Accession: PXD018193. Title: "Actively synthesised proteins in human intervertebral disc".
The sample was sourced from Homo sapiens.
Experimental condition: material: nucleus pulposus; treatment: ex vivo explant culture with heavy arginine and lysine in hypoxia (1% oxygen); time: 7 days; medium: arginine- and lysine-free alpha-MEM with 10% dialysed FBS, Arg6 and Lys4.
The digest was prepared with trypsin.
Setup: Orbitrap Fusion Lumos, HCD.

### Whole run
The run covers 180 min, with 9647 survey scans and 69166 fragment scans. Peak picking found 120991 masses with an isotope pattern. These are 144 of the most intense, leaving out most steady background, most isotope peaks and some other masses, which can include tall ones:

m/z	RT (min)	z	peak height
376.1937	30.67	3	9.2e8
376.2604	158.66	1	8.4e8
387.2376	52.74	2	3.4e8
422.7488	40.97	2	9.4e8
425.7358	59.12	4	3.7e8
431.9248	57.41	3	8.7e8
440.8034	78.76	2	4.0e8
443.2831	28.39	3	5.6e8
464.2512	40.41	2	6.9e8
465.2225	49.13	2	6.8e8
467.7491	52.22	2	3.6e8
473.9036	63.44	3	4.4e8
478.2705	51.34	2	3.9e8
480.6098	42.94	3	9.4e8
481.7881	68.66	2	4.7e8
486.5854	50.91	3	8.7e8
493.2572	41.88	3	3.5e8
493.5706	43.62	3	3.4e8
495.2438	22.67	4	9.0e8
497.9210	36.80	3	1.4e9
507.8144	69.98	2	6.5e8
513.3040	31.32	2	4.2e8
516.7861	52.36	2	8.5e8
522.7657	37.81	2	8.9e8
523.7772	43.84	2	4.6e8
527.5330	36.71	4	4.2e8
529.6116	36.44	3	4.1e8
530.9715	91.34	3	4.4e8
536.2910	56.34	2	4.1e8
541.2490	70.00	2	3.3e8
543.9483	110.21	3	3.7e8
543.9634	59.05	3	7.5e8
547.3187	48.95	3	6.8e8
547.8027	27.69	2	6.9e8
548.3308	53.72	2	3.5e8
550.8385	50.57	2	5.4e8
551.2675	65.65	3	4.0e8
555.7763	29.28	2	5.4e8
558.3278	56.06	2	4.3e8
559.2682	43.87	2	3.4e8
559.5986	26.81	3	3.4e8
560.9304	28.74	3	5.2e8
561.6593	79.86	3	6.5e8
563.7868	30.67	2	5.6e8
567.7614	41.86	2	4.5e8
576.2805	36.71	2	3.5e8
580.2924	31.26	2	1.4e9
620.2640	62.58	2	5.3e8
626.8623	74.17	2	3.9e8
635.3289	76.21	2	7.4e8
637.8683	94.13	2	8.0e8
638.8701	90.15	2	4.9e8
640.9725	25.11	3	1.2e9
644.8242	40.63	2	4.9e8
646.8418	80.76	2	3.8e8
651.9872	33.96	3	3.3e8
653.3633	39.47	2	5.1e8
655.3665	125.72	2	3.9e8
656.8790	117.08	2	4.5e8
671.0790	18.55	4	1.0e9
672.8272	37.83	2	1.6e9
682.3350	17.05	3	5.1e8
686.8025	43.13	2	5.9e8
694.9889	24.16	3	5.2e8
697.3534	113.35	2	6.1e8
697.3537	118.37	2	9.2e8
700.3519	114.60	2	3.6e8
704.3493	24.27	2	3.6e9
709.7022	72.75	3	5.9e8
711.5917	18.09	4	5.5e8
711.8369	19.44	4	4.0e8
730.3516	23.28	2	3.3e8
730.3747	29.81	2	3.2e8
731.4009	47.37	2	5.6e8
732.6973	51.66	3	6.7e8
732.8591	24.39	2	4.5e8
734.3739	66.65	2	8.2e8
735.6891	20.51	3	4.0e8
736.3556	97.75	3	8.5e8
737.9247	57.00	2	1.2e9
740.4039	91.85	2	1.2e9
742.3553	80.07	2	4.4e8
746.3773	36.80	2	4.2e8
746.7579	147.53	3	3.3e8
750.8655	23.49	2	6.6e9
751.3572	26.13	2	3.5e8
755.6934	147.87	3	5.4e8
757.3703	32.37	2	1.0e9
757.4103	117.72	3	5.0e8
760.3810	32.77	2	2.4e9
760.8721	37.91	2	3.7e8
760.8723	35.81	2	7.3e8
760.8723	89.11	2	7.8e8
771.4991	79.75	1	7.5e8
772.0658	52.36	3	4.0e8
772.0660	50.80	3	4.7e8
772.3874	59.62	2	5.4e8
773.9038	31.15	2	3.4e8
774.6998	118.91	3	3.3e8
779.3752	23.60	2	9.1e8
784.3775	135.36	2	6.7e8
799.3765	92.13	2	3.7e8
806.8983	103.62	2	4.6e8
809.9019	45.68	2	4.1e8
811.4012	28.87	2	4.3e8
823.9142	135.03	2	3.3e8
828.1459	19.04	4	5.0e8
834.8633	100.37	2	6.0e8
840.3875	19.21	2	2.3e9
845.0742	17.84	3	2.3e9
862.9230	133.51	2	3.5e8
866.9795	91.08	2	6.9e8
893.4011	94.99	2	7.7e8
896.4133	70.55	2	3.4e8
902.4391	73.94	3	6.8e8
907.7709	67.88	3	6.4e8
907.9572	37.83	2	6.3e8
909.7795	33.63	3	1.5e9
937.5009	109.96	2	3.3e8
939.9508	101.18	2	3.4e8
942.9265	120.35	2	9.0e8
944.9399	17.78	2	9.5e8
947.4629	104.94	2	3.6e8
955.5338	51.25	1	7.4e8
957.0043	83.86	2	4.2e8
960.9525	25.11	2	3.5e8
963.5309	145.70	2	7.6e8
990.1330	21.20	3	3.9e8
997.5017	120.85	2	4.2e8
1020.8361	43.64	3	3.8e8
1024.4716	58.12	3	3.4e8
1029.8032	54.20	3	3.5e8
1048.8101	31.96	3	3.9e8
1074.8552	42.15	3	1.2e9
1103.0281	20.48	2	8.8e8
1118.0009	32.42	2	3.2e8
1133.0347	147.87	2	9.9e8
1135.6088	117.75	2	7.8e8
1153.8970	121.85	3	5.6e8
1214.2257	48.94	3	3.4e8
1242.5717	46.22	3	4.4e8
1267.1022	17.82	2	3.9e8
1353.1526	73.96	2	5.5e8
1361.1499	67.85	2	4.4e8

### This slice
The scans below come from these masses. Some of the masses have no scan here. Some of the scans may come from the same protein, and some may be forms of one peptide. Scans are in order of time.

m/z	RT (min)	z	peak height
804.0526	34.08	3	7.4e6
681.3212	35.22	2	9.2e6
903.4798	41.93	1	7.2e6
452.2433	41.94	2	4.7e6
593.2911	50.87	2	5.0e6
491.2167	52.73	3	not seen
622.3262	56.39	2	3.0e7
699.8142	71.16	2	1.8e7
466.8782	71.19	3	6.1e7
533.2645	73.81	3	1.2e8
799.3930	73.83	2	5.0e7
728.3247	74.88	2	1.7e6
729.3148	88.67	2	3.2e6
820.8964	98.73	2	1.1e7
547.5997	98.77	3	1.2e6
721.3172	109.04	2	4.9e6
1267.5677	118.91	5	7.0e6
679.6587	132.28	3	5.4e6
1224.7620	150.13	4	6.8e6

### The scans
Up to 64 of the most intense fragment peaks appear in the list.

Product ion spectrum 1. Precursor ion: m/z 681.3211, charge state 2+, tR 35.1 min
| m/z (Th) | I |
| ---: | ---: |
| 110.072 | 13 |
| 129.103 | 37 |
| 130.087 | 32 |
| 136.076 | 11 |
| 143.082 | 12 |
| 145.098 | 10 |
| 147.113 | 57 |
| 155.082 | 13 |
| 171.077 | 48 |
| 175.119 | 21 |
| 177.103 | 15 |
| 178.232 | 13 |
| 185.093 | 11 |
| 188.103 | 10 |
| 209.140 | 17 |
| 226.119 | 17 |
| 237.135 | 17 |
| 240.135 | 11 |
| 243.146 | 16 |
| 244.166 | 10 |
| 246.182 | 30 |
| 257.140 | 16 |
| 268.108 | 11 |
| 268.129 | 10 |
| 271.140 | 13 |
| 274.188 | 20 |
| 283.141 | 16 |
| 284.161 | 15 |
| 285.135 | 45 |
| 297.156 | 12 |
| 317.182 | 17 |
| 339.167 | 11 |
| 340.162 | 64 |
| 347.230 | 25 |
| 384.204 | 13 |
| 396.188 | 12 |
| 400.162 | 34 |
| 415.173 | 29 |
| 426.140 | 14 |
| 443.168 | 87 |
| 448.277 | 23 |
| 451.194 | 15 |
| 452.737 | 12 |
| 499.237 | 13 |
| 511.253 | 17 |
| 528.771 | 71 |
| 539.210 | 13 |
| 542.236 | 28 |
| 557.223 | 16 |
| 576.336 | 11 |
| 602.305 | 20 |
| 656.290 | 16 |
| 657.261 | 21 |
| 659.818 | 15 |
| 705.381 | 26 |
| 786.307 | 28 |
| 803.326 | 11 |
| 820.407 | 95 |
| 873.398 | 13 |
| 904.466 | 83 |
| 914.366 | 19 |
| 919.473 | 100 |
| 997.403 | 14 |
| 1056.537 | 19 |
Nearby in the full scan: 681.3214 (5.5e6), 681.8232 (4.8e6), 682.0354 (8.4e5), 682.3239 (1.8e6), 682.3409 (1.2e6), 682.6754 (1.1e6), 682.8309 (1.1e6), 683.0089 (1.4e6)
Assigned peaks: 110.072 = Imm-H, 129.103 = y1-H2O, 130.087 = y1-NH3, 147.113 = y1, 209.140 = internal-HV-CO, 237.135 = internal-HV, 246.182 = y2, 257.140 = internal-FH-CO, 285.135 = internal-FH, 347.230 = y3, 384.204 = internal-FHV, 415.173 = a3, 443.168 = b3, 448.277 = y4, 528.771 = y9++, 542.236 = b4, 576.336 = y5, 602.305 = y10++, 657.261 = b5, 705.381 = y6, 786.307 = b6, 820.407 = y7, 914.366 = b7, 919.473 = y8, 997.403 = b8-H2O, 1056.537 = y9
Interpretation: (+43.01)-DFHVDEQTTVK (good, 85%); none of these (speculative, 15%)
From: Alpha-1-antiproteinase (SERPINA1, P34955, Bos taurus), a common contaminant

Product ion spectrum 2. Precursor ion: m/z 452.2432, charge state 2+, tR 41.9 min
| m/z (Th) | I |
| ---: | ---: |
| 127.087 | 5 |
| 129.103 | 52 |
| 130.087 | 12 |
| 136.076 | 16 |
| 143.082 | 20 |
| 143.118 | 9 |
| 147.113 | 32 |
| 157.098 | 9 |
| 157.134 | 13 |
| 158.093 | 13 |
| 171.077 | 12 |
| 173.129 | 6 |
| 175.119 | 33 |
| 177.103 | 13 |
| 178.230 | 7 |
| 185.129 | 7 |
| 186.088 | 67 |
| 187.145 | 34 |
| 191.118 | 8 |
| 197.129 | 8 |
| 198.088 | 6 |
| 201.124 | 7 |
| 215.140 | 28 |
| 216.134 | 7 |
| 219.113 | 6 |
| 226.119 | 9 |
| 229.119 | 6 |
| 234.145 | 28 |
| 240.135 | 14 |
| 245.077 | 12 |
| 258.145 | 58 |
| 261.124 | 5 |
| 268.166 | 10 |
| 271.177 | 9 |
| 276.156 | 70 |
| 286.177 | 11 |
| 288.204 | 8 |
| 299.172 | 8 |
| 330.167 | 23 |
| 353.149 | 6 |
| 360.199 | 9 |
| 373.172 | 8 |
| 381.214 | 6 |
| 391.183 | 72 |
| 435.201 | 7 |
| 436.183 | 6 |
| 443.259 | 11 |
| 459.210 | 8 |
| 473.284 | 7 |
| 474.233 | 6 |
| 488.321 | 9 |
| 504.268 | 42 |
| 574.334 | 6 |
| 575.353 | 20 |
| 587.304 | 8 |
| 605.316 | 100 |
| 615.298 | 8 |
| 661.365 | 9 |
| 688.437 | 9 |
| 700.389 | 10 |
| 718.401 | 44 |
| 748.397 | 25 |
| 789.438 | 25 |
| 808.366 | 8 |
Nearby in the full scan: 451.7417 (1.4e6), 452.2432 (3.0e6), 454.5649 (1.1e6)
Assigned peaks: 129.103 = y1-H2O, 130.087 = y1-NH3, 147.113 = y1, 157.134 = internal-AL-CO, 158.093 = a2, 185.129 = internal-AL, 186.088 = b2, 187.145 = internal-LT-CO, 197.129 = internal-LT-H2O, 201.124 = internal-ID-CO, 215.140 = internal-LT, 229.119 = internal-ID, 245.077 = internal-DE, 258.145 = y2-H2O, 268.166 = internal-ALT-H2O, 271.177 = a3, 276.156 = y2, 286.177 = internal-ALT, 299.172 = b3, 330.167 = internal-TID, 373.172 = y3-H2O, 391.183 = y3, 459.210 = internal-TIDE, 504.268 = y4, 587.304 = y5-H2O, 605.316 = y5, 700.389 = y6-H2O, 718.401 = y6, 789.438 = y7
Interpretation: (+43.01)-AALTIDEK (good, 90%)
From: Alpha-1-antiproteinase (SERPINA1, P34955, Bos taurus), a common contaminant

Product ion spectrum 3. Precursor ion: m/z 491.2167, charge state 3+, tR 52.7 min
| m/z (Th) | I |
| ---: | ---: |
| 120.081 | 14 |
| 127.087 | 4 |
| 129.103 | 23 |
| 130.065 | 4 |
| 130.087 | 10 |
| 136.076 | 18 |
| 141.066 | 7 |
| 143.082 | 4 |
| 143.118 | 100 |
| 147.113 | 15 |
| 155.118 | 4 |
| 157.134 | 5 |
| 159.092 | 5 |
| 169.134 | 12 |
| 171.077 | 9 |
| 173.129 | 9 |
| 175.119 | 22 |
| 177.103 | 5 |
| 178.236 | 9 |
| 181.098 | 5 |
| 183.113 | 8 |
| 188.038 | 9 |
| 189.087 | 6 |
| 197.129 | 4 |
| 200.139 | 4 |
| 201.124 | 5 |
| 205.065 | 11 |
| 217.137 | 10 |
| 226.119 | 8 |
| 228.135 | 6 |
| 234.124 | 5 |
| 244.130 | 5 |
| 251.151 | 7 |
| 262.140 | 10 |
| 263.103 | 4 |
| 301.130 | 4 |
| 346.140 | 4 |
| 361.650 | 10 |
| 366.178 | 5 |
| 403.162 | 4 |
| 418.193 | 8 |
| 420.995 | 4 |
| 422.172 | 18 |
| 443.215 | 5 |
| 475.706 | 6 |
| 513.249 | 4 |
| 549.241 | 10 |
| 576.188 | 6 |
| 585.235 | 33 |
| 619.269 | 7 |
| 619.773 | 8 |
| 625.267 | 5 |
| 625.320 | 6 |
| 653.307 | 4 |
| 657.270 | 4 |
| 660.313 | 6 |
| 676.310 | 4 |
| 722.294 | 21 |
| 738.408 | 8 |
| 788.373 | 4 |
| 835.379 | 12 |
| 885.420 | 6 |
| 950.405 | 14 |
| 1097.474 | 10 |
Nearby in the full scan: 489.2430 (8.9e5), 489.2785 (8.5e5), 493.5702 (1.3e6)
Assigned peaks: 120.081 = Imm-F, 129.103 = y1-H2O, 130.087 = y1-NH3, 136.076 = Imm-Y, 143.118 = a1, 147.113 = y1, 200.139 = a2, 205.065 = internal-GM(+15.99), 228.135 = b2, 244.130 = y2-H2O, 251.151 = internal-LH, 262.140 = y2, 263.103 = internal-FD, 301.130 = internal-HY, 361.650 = y5++, 366.178 = internal-DLH, 418.193 = y6++, 422.172 = y3, 475.706 = y7++, 513.249 = internal-FDLH, 549.241 = y8++, 576.188 = internal-HYC(+57.02)D, 585.235 = y4, 722.294 = y5, 835.379 = y6, 950.405 = y7, 1097.474 = y8
Interpretation: (+57.02)-LGM(+15.99)FDLHYC(+57.02)DK (fair, 70%); none of these (speculative, 30%)
From: Alpha-1-antiproteinase (SERPINA1, P34955, Bos taurus), a common contaminant, if the peptide is right

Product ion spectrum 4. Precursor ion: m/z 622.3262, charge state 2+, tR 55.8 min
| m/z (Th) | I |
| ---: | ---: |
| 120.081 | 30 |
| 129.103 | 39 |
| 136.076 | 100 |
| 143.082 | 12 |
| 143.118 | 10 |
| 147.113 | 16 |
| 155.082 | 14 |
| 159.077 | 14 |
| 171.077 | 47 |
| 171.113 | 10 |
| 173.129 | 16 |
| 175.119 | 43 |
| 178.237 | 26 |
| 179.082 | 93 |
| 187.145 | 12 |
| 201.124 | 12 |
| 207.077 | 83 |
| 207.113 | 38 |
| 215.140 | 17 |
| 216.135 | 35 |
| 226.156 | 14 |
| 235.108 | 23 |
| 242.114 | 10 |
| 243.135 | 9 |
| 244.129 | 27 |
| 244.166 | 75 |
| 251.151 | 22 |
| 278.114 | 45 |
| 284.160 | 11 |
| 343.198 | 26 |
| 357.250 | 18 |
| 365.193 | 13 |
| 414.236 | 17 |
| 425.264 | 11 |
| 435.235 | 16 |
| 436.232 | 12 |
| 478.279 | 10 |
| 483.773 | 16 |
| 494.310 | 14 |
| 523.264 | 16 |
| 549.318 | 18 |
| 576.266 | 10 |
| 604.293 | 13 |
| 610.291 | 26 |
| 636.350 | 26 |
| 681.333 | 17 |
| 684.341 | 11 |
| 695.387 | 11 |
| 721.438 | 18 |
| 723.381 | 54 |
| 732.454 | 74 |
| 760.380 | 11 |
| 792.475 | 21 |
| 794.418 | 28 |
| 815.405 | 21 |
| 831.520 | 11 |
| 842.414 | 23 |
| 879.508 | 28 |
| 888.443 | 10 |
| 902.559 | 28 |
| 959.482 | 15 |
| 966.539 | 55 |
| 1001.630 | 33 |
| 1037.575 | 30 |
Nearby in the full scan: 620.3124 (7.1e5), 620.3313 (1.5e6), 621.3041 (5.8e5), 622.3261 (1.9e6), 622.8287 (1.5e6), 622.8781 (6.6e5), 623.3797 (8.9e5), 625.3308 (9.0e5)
Assigned peaks: 129.103 = y1-H2O, 136.076 = Imm-Y, 147.113 = y1, 179.082 = a1, 207.077 = b1, 226.156 = y2-H2O, 244.166 = y2, 278.114 = b2, 357.250 = y3, 365.193 = internal-NLH, 436.232 = internal-ANLH, 478.279 = internal-NLHL, 483.773 = y9++, 494.310 = y4, 721.438 = y6, 792.475 = y7, 879.508 = y8, 966.539 = y9, 1037.575 = y10
Interpretation: (+43.01)-YASSANLHLPK (good, 85%); none of these (speculative, 15%)
From: Alpha-1-antiproteinase (SERPINA1, P34955, Bos taurus), a common contaminant

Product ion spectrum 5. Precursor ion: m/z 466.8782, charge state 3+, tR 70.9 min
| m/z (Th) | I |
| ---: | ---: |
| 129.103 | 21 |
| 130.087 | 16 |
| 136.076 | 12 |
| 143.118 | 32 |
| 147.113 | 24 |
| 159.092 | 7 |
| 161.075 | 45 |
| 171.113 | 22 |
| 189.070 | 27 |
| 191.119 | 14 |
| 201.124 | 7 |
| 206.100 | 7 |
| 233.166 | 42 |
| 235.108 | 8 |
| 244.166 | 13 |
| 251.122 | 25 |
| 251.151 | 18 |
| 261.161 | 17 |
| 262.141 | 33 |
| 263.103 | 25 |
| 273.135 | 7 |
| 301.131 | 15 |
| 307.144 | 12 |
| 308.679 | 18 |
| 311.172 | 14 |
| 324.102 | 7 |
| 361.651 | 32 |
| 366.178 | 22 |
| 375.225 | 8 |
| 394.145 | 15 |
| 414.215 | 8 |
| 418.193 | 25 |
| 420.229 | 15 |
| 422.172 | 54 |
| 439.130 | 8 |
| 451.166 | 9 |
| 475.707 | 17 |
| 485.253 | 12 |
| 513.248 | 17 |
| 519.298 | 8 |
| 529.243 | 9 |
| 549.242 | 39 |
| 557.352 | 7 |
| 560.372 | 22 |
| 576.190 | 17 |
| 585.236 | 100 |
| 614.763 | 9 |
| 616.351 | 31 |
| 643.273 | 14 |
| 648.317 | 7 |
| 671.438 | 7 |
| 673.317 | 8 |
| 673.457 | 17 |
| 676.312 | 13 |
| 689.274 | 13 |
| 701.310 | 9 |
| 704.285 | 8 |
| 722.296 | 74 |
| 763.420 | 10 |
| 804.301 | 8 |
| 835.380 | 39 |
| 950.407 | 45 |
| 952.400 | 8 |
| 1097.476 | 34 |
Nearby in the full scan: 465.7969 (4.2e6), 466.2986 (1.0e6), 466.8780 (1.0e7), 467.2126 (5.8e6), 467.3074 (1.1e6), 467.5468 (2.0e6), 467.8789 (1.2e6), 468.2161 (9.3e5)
Assigned peaks: 129.103 = y1-H2O, 130.087 = y1-NH3, 136.076 = Imm-Y, 143.118 = a2, 147.113 = y1, 161.075 = internal-GM-CO, 171.113 = b2, 189.070 = internal-GM, 235.108 = internal-FD-CO, 251.151 = internal-LH, 262.141 = y2, 263.103 = internal-FD, 273.135 = internal-HY-CO, 301.131 = internal-HY, 324.102 = internal-YC(+57.02), 361.651 = y5++, 366.178 = internal-DLH, 394.145 = internal-MFD, 414.215 = internal-LHY, 418.193 = y6++, 422.172 = y3, 439.130 = internal-YC(+57.02)D, 451.166 = internal-GMFD, 475.707 = y7++, 513.248 = internal-FDLH, 529.243 = internal-DLHY, 549.242 = y8++, 576.190 = internal-HYC(+57.02)D, 585.236 = y4, 614.763 = y9++, 643.273 = y10++, 704.285 = y5-H2O, 722.296 = y5, 835.380 = y6, 950.407 = y7, 1097.476 = y8
Interpretation: LGMFDLHYC(+57.02)DK (firm, 99%)
From: Alpha-1-antiproteinase (SERPINA1, P34955, Bos taurus), a common contaminant

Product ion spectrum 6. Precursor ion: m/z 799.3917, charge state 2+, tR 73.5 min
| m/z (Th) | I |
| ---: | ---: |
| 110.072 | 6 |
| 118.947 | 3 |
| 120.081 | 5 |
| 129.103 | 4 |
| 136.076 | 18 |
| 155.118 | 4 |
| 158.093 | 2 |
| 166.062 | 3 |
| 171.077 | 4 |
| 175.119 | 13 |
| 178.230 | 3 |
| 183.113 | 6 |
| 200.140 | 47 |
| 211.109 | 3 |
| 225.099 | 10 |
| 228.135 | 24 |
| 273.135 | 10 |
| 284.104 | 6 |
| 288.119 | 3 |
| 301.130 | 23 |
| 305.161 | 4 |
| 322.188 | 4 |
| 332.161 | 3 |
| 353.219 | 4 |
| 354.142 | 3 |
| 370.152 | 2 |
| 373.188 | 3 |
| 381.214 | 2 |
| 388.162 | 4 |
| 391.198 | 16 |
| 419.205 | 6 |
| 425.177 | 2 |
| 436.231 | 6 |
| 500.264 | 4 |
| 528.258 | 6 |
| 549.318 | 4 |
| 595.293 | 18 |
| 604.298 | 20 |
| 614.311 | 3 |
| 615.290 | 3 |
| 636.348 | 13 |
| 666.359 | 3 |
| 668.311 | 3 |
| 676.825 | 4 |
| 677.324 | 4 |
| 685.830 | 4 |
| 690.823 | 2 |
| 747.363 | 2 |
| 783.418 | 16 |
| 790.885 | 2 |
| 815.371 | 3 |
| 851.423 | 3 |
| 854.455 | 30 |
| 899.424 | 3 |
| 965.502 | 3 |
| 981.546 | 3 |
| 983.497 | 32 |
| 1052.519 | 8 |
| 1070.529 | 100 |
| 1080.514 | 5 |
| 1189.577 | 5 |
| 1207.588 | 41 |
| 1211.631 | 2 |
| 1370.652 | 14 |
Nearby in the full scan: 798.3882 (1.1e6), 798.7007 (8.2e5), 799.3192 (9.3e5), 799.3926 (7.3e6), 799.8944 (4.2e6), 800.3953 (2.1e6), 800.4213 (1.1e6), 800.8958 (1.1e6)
Assigned peaks: 110.072 = Imm-H, 120.081 = Imm-F, 136.076 = Imm-Y, 158.093 = y1-NH3, 175.119 = y1, 200.140 = a2, 211.109 = b2-NH3, 225.099 = internal-HS, 228.135 = b2, 273.135 = internal-YH-CO, 288.119 = internal-SEA, 301.130 = internal-YH, 305.161 = y2-NH3, 322.188 = y2, 354.142 = internal-HSE, 370.152 = internal-YHS-H2O, 373.188 = b3-H2O, 388.162 = internal-YHS, 391.198 = b3, 419.205 = y3-NH3, 425.177 = internal-HSEA, 436.231 = y3, 500.264 = a4, 528.258 = b4, 549.318 = y4, 595.293 = y10-H2O++, 604.298 = y10++, 615.290 = b5, 636.348 = y5, 676.825 = y11-H2O++, 677.324 = y11-H2O++ iso1, 685.830 = y11++, 783.418 = y6, 790.885 = prec-NH3++, 815.371 = b7, 854.455 = y7, 983.497 = y8, 1052.519 = y9-H2O, 1070.529 = y9, 1189.577 = y10-H2O, 1207.588 = y10, 1370.652 = y11
Interpretation: NLYHSEAFSINFR (firm, 99%)
From: Alpha-1-antiproteinase (SERPINA1, P34955, Bos taurus), a common contaminant

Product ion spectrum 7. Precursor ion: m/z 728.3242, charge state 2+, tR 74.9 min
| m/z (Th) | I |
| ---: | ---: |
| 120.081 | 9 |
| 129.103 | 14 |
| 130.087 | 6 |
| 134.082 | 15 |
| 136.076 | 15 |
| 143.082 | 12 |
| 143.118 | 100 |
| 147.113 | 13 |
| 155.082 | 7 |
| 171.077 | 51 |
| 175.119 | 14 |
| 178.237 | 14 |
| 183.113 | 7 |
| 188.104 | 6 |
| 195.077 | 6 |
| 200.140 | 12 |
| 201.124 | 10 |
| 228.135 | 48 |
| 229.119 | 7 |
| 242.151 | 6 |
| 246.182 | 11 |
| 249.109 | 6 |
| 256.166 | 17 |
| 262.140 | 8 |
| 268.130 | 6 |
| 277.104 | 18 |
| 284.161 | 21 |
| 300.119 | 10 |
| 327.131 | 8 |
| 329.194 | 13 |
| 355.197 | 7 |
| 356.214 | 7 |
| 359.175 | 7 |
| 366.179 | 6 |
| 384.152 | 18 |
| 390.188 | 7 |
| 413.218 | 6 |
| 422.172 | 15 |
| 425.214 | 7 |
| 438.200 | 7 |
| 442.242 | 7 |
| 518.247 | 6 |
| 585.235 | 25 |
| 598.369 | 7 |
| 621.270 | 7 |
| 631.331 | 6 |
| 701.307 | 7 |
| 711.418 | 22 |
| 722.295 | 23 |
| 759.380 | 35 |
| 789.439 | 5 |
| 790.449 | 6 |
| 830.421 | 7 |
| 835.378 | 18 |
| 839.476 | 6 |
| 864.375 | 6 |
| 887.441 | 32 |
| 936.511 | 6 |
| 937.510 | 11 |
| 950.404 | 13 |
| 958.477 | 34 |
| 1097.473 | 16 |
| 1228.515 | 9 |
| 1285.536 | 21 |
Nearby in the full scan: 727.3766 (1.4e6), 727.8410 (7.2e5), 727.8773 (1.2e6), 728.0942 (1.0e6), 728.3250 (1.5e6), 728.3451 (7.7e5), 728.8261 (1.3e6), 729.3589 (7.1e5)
Compared with scan 5, the neutral mass is about 57.02 Da heavier. Recurring here: scan 5's y1, y2, y3, y4, y5, y6, y7 and y8. Shifted by that mass: that scan's b2 to 228.135.
Assigned peaks: 120.081 = Imm-F, 129.103 = y1-H2O, 130.087 = y1-NH3, 136.076 = Imm-Y, 143.118 = a1, 147.113 = y1, 200.140 = a2, 201.124 = internal-DL-CO, 228.135 = b2, 229.119 = internal-DL, 262.140 = y2, 359.175 = b3, 366.179 = internal-DLH, 422.172 = y3, 585.235 = y4, 621.270 = b5, 722.295 = y5, 835.378 = y6, 950.404 = y7, 1097.473 = y8, 1228.515 = y9, 1285.536 = y10
Interpretation: (+57.02)-LGMFDLHYC(+57.02)DK (good, 85%); none of these (speculative, 15%)
From: Alpha-1-antiproteinase (SERPINA1, P34955, Bos taurus), a common contaminant

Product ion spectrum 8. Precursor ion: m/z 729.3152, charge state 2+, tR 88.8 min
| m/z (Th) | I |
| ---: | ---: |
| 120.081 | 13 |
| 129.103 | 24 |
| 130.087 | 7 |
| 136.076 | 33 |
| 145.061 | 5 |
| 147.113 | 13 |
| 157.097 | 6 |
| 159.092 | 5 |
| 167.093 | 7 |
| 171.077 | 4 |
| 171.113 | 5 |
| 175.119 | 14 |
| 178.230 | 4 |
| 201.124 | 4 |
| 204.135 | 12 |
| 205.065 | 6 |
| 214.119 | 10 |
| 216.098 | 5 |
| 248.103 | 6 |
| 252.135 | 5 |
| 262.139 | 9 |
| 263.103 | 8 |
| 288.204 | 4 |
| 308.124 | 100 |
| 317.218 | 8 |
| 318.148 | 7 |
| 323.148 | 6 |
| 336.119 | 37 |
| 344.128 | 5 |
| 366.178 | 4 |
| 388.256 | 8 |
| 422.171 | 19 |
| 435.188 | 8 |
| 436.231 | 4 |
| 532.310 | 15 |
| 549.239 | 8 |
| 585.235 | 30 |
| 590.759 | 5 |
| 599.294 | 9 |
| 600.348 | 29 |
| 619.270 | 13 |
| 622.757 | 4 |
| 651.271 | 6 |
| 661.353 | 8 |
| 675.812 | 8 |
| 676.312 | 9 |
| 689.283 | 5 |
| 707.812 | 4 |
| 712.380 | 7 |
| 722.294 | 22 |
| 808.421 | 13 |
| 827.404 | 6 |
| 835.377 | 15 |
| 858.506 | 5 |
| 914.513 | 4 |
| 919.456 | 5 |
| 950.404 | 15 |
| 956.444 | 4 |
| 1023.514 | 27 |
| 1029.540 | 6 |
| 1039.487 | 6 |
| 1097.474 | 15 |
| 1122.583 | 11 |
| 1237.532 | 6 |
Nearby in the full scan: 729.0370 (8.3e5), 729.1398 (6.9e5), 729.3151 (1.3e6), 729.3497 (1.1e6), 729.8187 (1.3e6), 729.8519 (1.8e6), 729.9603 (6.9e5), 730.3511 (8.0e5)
Against scan 7, this peptide measures about 1.98 Da heavier. Recurring here: that scan's y1, y2, y3, y4, y5, y6, y7 and y8.
Assigned peaks: 120.081 = Imm-F, 129.103 = a1, 130.087 = y1-NH3, 136.076 = Imm-Y, 147.113 = y1, 157.097 = b1, 214.119 = b2, 262.139 = y2, 366.178 = internal-DLH, 422.171 = y3, 549.239 = y8++, 585.235 = y4, 590.759 = y9-CH4SO++, 619.270 = y10-CH4SO++, 622.757 = y9++, 651.271 = y10++, 722.294 = y5, 835.377 = y6, 950.404 = y7, 1097.474 = y8, 1237.532 = y10-CH4SO
Interpretation: (+43.01)-LGM(+15.99)FDLHYC(+57.02)DK (good, 85%); none of these (speculative, 15%)
From: Alpha-1-antiproteinase (SERPINA1, P34955, Bos taurus), a common contaminant

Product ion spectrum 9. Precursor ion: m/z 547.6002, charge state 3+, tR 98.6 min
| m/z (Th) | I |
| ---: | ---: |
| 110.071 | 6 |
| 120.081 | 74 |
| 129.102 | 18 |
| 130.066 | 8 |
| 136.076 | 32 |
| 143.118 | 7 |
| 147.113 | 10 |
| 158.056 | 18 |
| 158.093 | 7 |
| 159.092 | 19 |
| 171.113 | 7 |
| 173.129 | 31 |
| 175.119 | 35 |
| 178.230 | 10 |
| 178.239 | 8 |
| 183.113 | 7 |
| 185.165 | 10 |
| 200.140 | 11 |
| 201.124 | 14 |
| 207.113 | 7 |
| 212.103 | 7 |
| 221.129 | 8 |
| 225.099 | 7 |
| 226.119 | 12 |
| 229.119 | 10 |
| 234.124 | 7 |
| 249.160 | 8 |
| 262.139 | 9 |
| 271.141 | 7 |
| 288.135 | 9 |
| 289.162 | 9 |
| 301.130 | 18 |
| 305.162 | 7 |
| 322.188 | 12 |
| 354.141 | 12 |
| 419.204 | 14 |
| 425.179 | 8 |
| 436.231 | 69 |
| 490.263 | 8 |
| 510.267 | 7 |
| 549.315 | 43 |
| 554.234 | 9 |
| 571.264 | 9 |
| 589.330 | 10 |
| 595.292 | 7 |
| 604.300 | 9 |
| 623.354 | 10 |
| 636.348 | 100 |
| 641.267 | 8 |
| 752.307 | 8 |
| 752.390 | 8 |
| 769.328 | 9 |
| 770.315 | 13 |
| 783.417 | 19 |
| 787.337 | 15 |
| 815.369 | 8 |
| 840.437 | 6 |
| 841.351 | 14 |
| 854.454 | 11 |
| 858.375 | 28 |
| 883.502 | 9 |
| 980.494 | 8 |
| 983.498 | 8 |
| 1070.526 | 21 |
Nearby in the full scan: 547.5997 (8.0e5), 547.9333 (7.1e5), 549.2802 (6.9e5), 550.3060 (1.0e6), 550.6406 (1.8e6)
Against scan 6, this peptide measures about 43.01 Da heavier. Recurring here: scan 6's y3, y4, y5, y6, y7, y8, y9 and y10++. Moved by the same mass: that scan's b2 to 271.141, b4 to 571.264, b7 to 858.375.
Assigned peaks: 110.071 = Imm-H, 120.081 = Imm-F, 136.076 = Imm-Y, 158.056 = b1, 158.093 = y1-NH3, 173.129 = internal-SI-CO, 175.119 = y1, 183.113 = internal-SI-H2O, 201.124 = internal-SI, 225.099 = internal-HS, 271.141 = b2, 301.130 = internal-YH, 305.162 = y2-NH3, 322.188 = y2, 354.141 = internal-HSE, 419.204 = y3-NH3, 425.179 = internal-HSEA, 436.231 = y3, 549.315 = y4, 554.234 = b4-NH3, 571.264 = b4, 595.292 = y10-H2O++, 604.300 = y10++, 636.348 = y5, 641.267 = b5-NH3, 769.328 = b6-H2O, 770.315 = b6-NH3, 783.417 = y6, 787.337 = b6, 841.351 = b7-NH3, 854.454 = y7, 858.375 = b7, 983.498 = y8, 1070.526 = y9
Interpretation: (+43.01)-NLYHSEAFSINFR (good, 90%)
From: Alpha-1-antiproteinase (SERPINA1, P34955, Bos taurus), a common contaminant

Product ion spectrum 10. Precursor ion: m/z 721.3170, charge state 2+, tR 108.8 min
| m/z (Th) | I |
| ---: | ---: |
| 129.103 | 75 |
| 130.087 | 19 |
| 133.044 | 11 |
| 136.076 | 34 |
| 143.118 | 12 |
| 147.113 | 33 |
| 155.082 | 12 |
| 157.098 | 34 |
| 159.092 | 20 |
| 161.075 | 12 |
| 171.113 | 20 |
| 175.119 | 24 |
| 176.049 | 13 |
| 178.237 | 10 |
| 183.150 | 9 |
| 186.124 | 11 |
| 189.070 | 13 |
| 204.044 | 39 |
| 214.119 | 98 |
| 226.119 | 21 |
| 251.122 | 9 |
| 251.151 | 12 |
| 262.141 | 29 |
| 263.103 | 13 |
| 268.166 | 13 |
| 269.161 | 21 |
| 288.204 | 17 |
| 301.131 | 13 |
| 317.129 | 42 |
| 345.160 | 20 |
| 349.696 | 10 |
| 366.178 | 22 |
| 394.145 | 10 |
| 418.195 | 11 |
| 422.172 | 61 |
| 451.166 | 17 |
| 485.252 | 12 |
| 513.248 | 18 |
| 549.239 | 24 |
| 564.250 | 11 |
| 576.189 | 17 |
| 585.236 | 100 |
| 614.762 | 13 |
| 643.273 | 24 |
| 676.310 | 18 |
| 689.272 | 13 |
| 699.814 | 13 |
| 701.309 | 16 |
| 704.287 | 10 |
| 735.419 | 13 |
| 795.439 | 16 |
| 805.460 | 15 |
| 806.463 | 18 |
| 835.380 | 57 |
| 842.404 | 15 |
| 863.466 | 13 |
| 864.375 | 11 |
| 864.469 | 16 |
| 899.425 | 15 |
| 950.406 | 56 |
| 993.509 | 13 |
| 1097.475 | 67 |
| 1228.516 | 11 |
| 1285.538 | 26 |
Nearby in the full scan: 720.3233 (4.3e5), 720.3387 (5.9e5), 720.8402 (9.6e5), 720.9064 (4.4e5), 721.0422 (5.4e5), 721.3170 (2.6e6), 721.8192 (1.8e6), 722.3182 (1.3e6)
Relative to scan 7, the neutral mass is about 14.01 Da lighter. Recurring here: scan 7's y2, y3, y4, y6, y7, y8, y9 and y10. Shifted by that mass: scan 7's b2 to 214.119, b3 to 345.160.
Assigned peaks: 129.103 = a1, 130.087 = y1-NH3, 133.044 = Imm-C(cam), 136.076 = Imm-Y, 147.113 = y1, 157.098 = b1, 161.075 = internal-GM-CO, 186.124 = a2, 189.070 = internal-GM, 214.119 = b2, 251.151 = internal-LH, 262.141 = y2, 263.103 = internal-FD, 301.131 = internal-HY, 345.160 = b3, 366.178 = internal-DLH, 394.145 = internal-MFD, 418.195 = y6++, 422.172 = y3, 451.166 = internal-GMFD, 513.248 = internal-FDLH, 549.239 = y8++, 576.189 = internal-HYC(+57.02)D, 585.236 = y4, 614.762 = y9++, 643.273 = y10++, 704.287 = y5-H2O, 835.380 = y6, 950.406 = y7, 1097.475 = y8, 1228.516 = y9, 1285.538 = y10
Interpretation: (+43.01)-LGMFDLHYC(+57.02)DK (good, 90%)
From: Alpha-1-antiproteinase (SERPINA1, P34955, Bos taurus), a common contaminant

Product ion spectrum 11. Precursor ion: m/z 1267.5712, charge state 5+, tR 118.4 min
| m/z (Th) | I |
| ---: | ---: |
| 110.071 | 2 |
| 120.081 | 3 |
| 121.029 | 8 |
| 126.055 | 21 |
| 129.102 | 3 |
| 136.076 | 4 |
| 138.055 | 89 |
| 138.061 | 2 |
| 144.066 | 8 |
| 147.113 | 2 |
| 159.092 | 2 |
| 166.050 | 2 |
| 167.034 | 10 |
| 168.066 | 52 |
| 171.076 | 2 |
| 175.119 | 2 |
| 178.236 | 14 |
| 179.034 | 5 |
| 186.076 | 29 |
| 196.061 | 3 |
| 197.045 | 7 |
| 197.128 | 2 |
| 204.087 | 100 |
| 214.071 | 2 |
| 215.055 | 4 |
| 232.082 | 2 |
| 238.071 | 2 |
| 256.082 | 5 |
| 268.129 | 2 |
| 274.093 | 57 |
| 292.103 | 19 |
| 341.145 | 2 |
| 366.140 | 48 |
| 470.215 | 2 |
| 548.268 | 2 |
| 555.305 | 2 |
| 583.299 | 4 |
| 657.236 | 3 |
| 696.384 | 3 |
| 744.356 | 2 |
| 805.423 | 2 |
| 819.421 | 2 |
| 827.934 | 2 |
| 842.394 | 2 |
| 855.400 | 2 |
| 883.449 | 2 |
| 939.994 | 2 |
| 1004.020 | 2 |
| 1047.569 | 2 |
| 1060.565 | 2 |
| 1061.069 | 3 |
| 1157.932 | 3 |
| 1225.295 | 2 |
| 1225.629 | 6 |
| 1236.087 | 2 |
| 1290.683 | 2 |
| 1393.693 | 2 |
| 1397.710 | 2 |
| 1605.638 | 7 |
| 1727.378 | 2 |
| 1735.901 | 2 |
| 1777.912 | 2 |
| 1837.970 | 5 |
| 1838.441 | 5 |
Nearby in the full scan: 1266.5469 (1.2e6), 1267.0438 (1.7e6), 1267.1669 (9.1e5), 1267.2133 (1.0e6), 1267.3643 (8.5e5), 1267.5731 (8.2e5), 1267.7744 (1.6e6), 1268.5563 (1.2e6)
Assigned peaks: 110.071 = Imm-H, 120.081 = Imm-F, 129.102 = y1-H2O, 138.055 = ox HexNAc fragment, 144.066 = ox HexNAc fragment, 147.113 = y1, 168.066 = ox HexNAc-2H2O, 186.076 = ox HexNAc-H2O, 204.087 = ox HexNAc, 274.093 = ox NeuAc-H2O, 292.103 = ox NeuAc, 366.140 = ox HexHexNAc, 470.215 = b4, 548.268 = y5, 555.305 = a5, 583.299 = b5, 657.236 = ox HexHexNAcNeuAc, 696.384 = b6, 819.421 = b14++, 883.449 = b15++, 939.994 = b16++, 1004.020 = b17++, 1047.569 = b9, 1060.565 = b18++, 1061.069 = b18++ iso1, 1225.295 = Y1+++, 1225.629 = Y1+++ iso1, 1735.901 = Y0++
Interpretation: GFQHLLHTLNQPNHQLQLTTGNGLFIN(+2861.00)ESAK picked at isotope +2 (good, 90%)
From: Alpha-1-antiproteinase (SERPINA1, P34955, Bos taurus), a common contaminant

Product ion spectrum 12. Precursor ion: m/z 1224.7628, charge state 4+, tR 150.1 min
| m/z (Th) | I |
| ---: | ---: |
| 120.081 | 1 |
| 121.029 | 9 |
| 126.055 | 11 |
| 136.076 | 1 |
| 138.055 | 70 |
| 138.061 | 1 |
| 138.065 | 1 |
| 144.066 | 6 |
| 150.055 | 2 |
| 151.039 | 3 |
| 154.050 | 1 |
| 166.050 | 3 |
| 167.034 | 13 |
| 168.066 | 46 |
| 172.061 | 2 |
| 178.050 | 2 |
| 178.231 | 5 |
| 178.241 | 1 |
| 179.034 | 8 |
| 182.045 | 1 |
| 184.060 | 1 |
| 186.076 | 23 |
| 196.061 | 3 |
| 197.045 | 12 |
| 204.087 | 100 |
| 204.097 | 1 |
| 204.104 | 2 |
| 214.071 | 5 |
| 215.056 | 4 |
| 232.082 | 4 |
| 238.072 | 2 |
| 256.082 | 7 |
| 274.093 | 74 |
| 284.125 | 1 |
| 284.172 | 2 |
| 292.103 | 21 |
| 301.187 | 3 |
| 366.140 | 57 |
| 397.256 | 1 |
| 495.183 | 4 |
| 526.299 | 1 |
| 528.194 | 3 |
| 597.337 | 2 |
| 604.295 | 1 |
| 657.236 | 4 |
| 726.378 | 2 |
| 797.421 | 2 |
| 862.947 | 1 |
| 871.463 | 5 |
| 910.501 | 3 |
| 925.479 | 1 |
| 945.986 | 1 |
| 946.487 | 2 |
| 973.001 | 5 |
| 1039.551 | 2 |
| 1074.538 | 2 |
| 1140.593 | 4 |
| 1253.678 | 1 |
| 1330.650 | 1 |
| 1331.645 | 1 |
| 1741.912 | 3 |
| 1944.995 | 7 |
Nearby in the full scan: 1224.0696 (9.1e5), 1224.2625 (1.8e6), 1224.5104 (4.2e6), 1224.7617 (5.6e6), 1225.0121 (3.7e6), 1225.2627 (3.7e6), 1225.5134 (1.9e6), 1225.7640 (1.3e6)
Assigned peaks: 120.081 = Imm-F, 138.055 = ox HexNAc fragment, 144.066 = ox HexNAc fragment, 168.066 = ox HexNAc-2H2O, 186.076 = ox HexNAc-H2O, 204.087 = ox HexNAc, 274.093 = ox NeuAc-H2O, 284.172 = y2, 292.103 = ox NeuAc, 366.140 = ox HexHexNAc, 397.256 = y3, 526.299 = y4, 528.194 = ox Hex2HexNAc, 597.337 = y5, 657.236 = ox HexHexNAcNeuAc, 726.378 = y6, 797.421 = y7, 871.463 = Y0++, 910.501 = y8, 973.001 = Y1++, 1039.551 = y9, 1074.538 = Y2++, 1140.593 = y10, 1253.678 = y11, 1741.912 = Y0, 1944.995 = Y1
Interpretation: GLGFN(+3152.10)LTELAEAEIHK picked at isotope +2 (good, 90%)
From: Alpha-1-antiproteinase (SERPINA1, P34955, Bos taurus), a common contaminant

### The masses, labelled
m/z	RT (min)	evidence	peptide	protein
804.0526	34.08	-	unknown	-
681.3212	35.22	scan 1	(+43.01)-DFHVDEQTTVK	SERPINA1 of Bos taurus, a contaminant
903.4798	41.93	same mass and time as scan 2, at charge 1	(+43.01)-AALTIDEK	SERPINA1 of Bos taurus, a contaminant
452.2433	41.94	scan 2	(+43.01)-AALTIDEK	SERPINA1 of Bos taurus, a contaminant
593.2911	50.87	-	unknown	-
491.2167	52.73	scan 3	(+57.02)-LGM(+15.99)FDLHYC(+57.02)DK (uncertain)	SERPINA1 of Bos taurus, a contaminant, if the peptide is right
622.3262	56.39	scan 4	(+43.01)-YASSANLHLPK	SERPINA1 of Bos taurus, a contaminant
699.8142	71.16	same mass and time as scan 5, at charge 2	LGMFDLHYC(+57.02)DK	SERPINA1 of Bos taurus, a contaminant
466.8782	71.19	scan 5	LGMFDLHYC(+57.02)DK	SERPINA1 of Bos taurus, a contaminant
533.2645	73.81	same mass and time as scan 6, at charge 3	NLYHSEAFSINFR	SERPINA1 of Bos taurus, a contaminant
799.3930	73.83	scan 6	NLYHSEAFSINFR	SERPINA1 of Bos taurus, a contaminant
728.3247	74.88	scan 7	(+57.02)-LGMFDLHYC(+57.02)DK	SERPINA1 of Bos taurus, a contaminant
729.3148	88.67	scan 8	(+43.01)-LGM(+15.99)FDLHYC(+57.02)DK	SERPINA1 of Bos taurus, a contaminant
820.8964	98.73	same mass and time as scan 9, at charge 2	(+43.01)-NLYHSEAFSINFR	SERPINA1 of Bos taurus, a contaminant
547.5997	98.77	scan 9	(+43.01)-NLYHSEAFSINFR	SERPINA1 of Bos taurus, a contaminant
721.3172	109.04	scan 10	(+43.01)-LGMFDLHYC(+57.02)DK	SERPINA1 of Bos taurus, a contaminant
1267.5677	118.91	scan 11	GFQHLLHTLNQPNHQLQLTTGNGLFIN(+2861.00)ESAK picked at isotope +2	SERPINA1 of Bos taurus, a contaminant
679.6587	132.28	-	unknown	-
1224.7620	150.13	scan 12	GLGFN(+3152.10)LTELAEAEIHK picked at isotope +2	SERPINA1 of Bos taurus, a contaminant

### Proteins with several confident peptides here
- Scans 1, 2, 4, 5, 6, 7, 8, 9, 10, 11 and 12: 7 peptides of Alpha-1-antiproteinase (SERPINA1, P34955, Bos taurus), a common contaminant. These scans cover residues 101-147, 158-170, 229-239, 246-256, 302-312 and 358-365 of its 416 residues. Scan 3 may belong here too.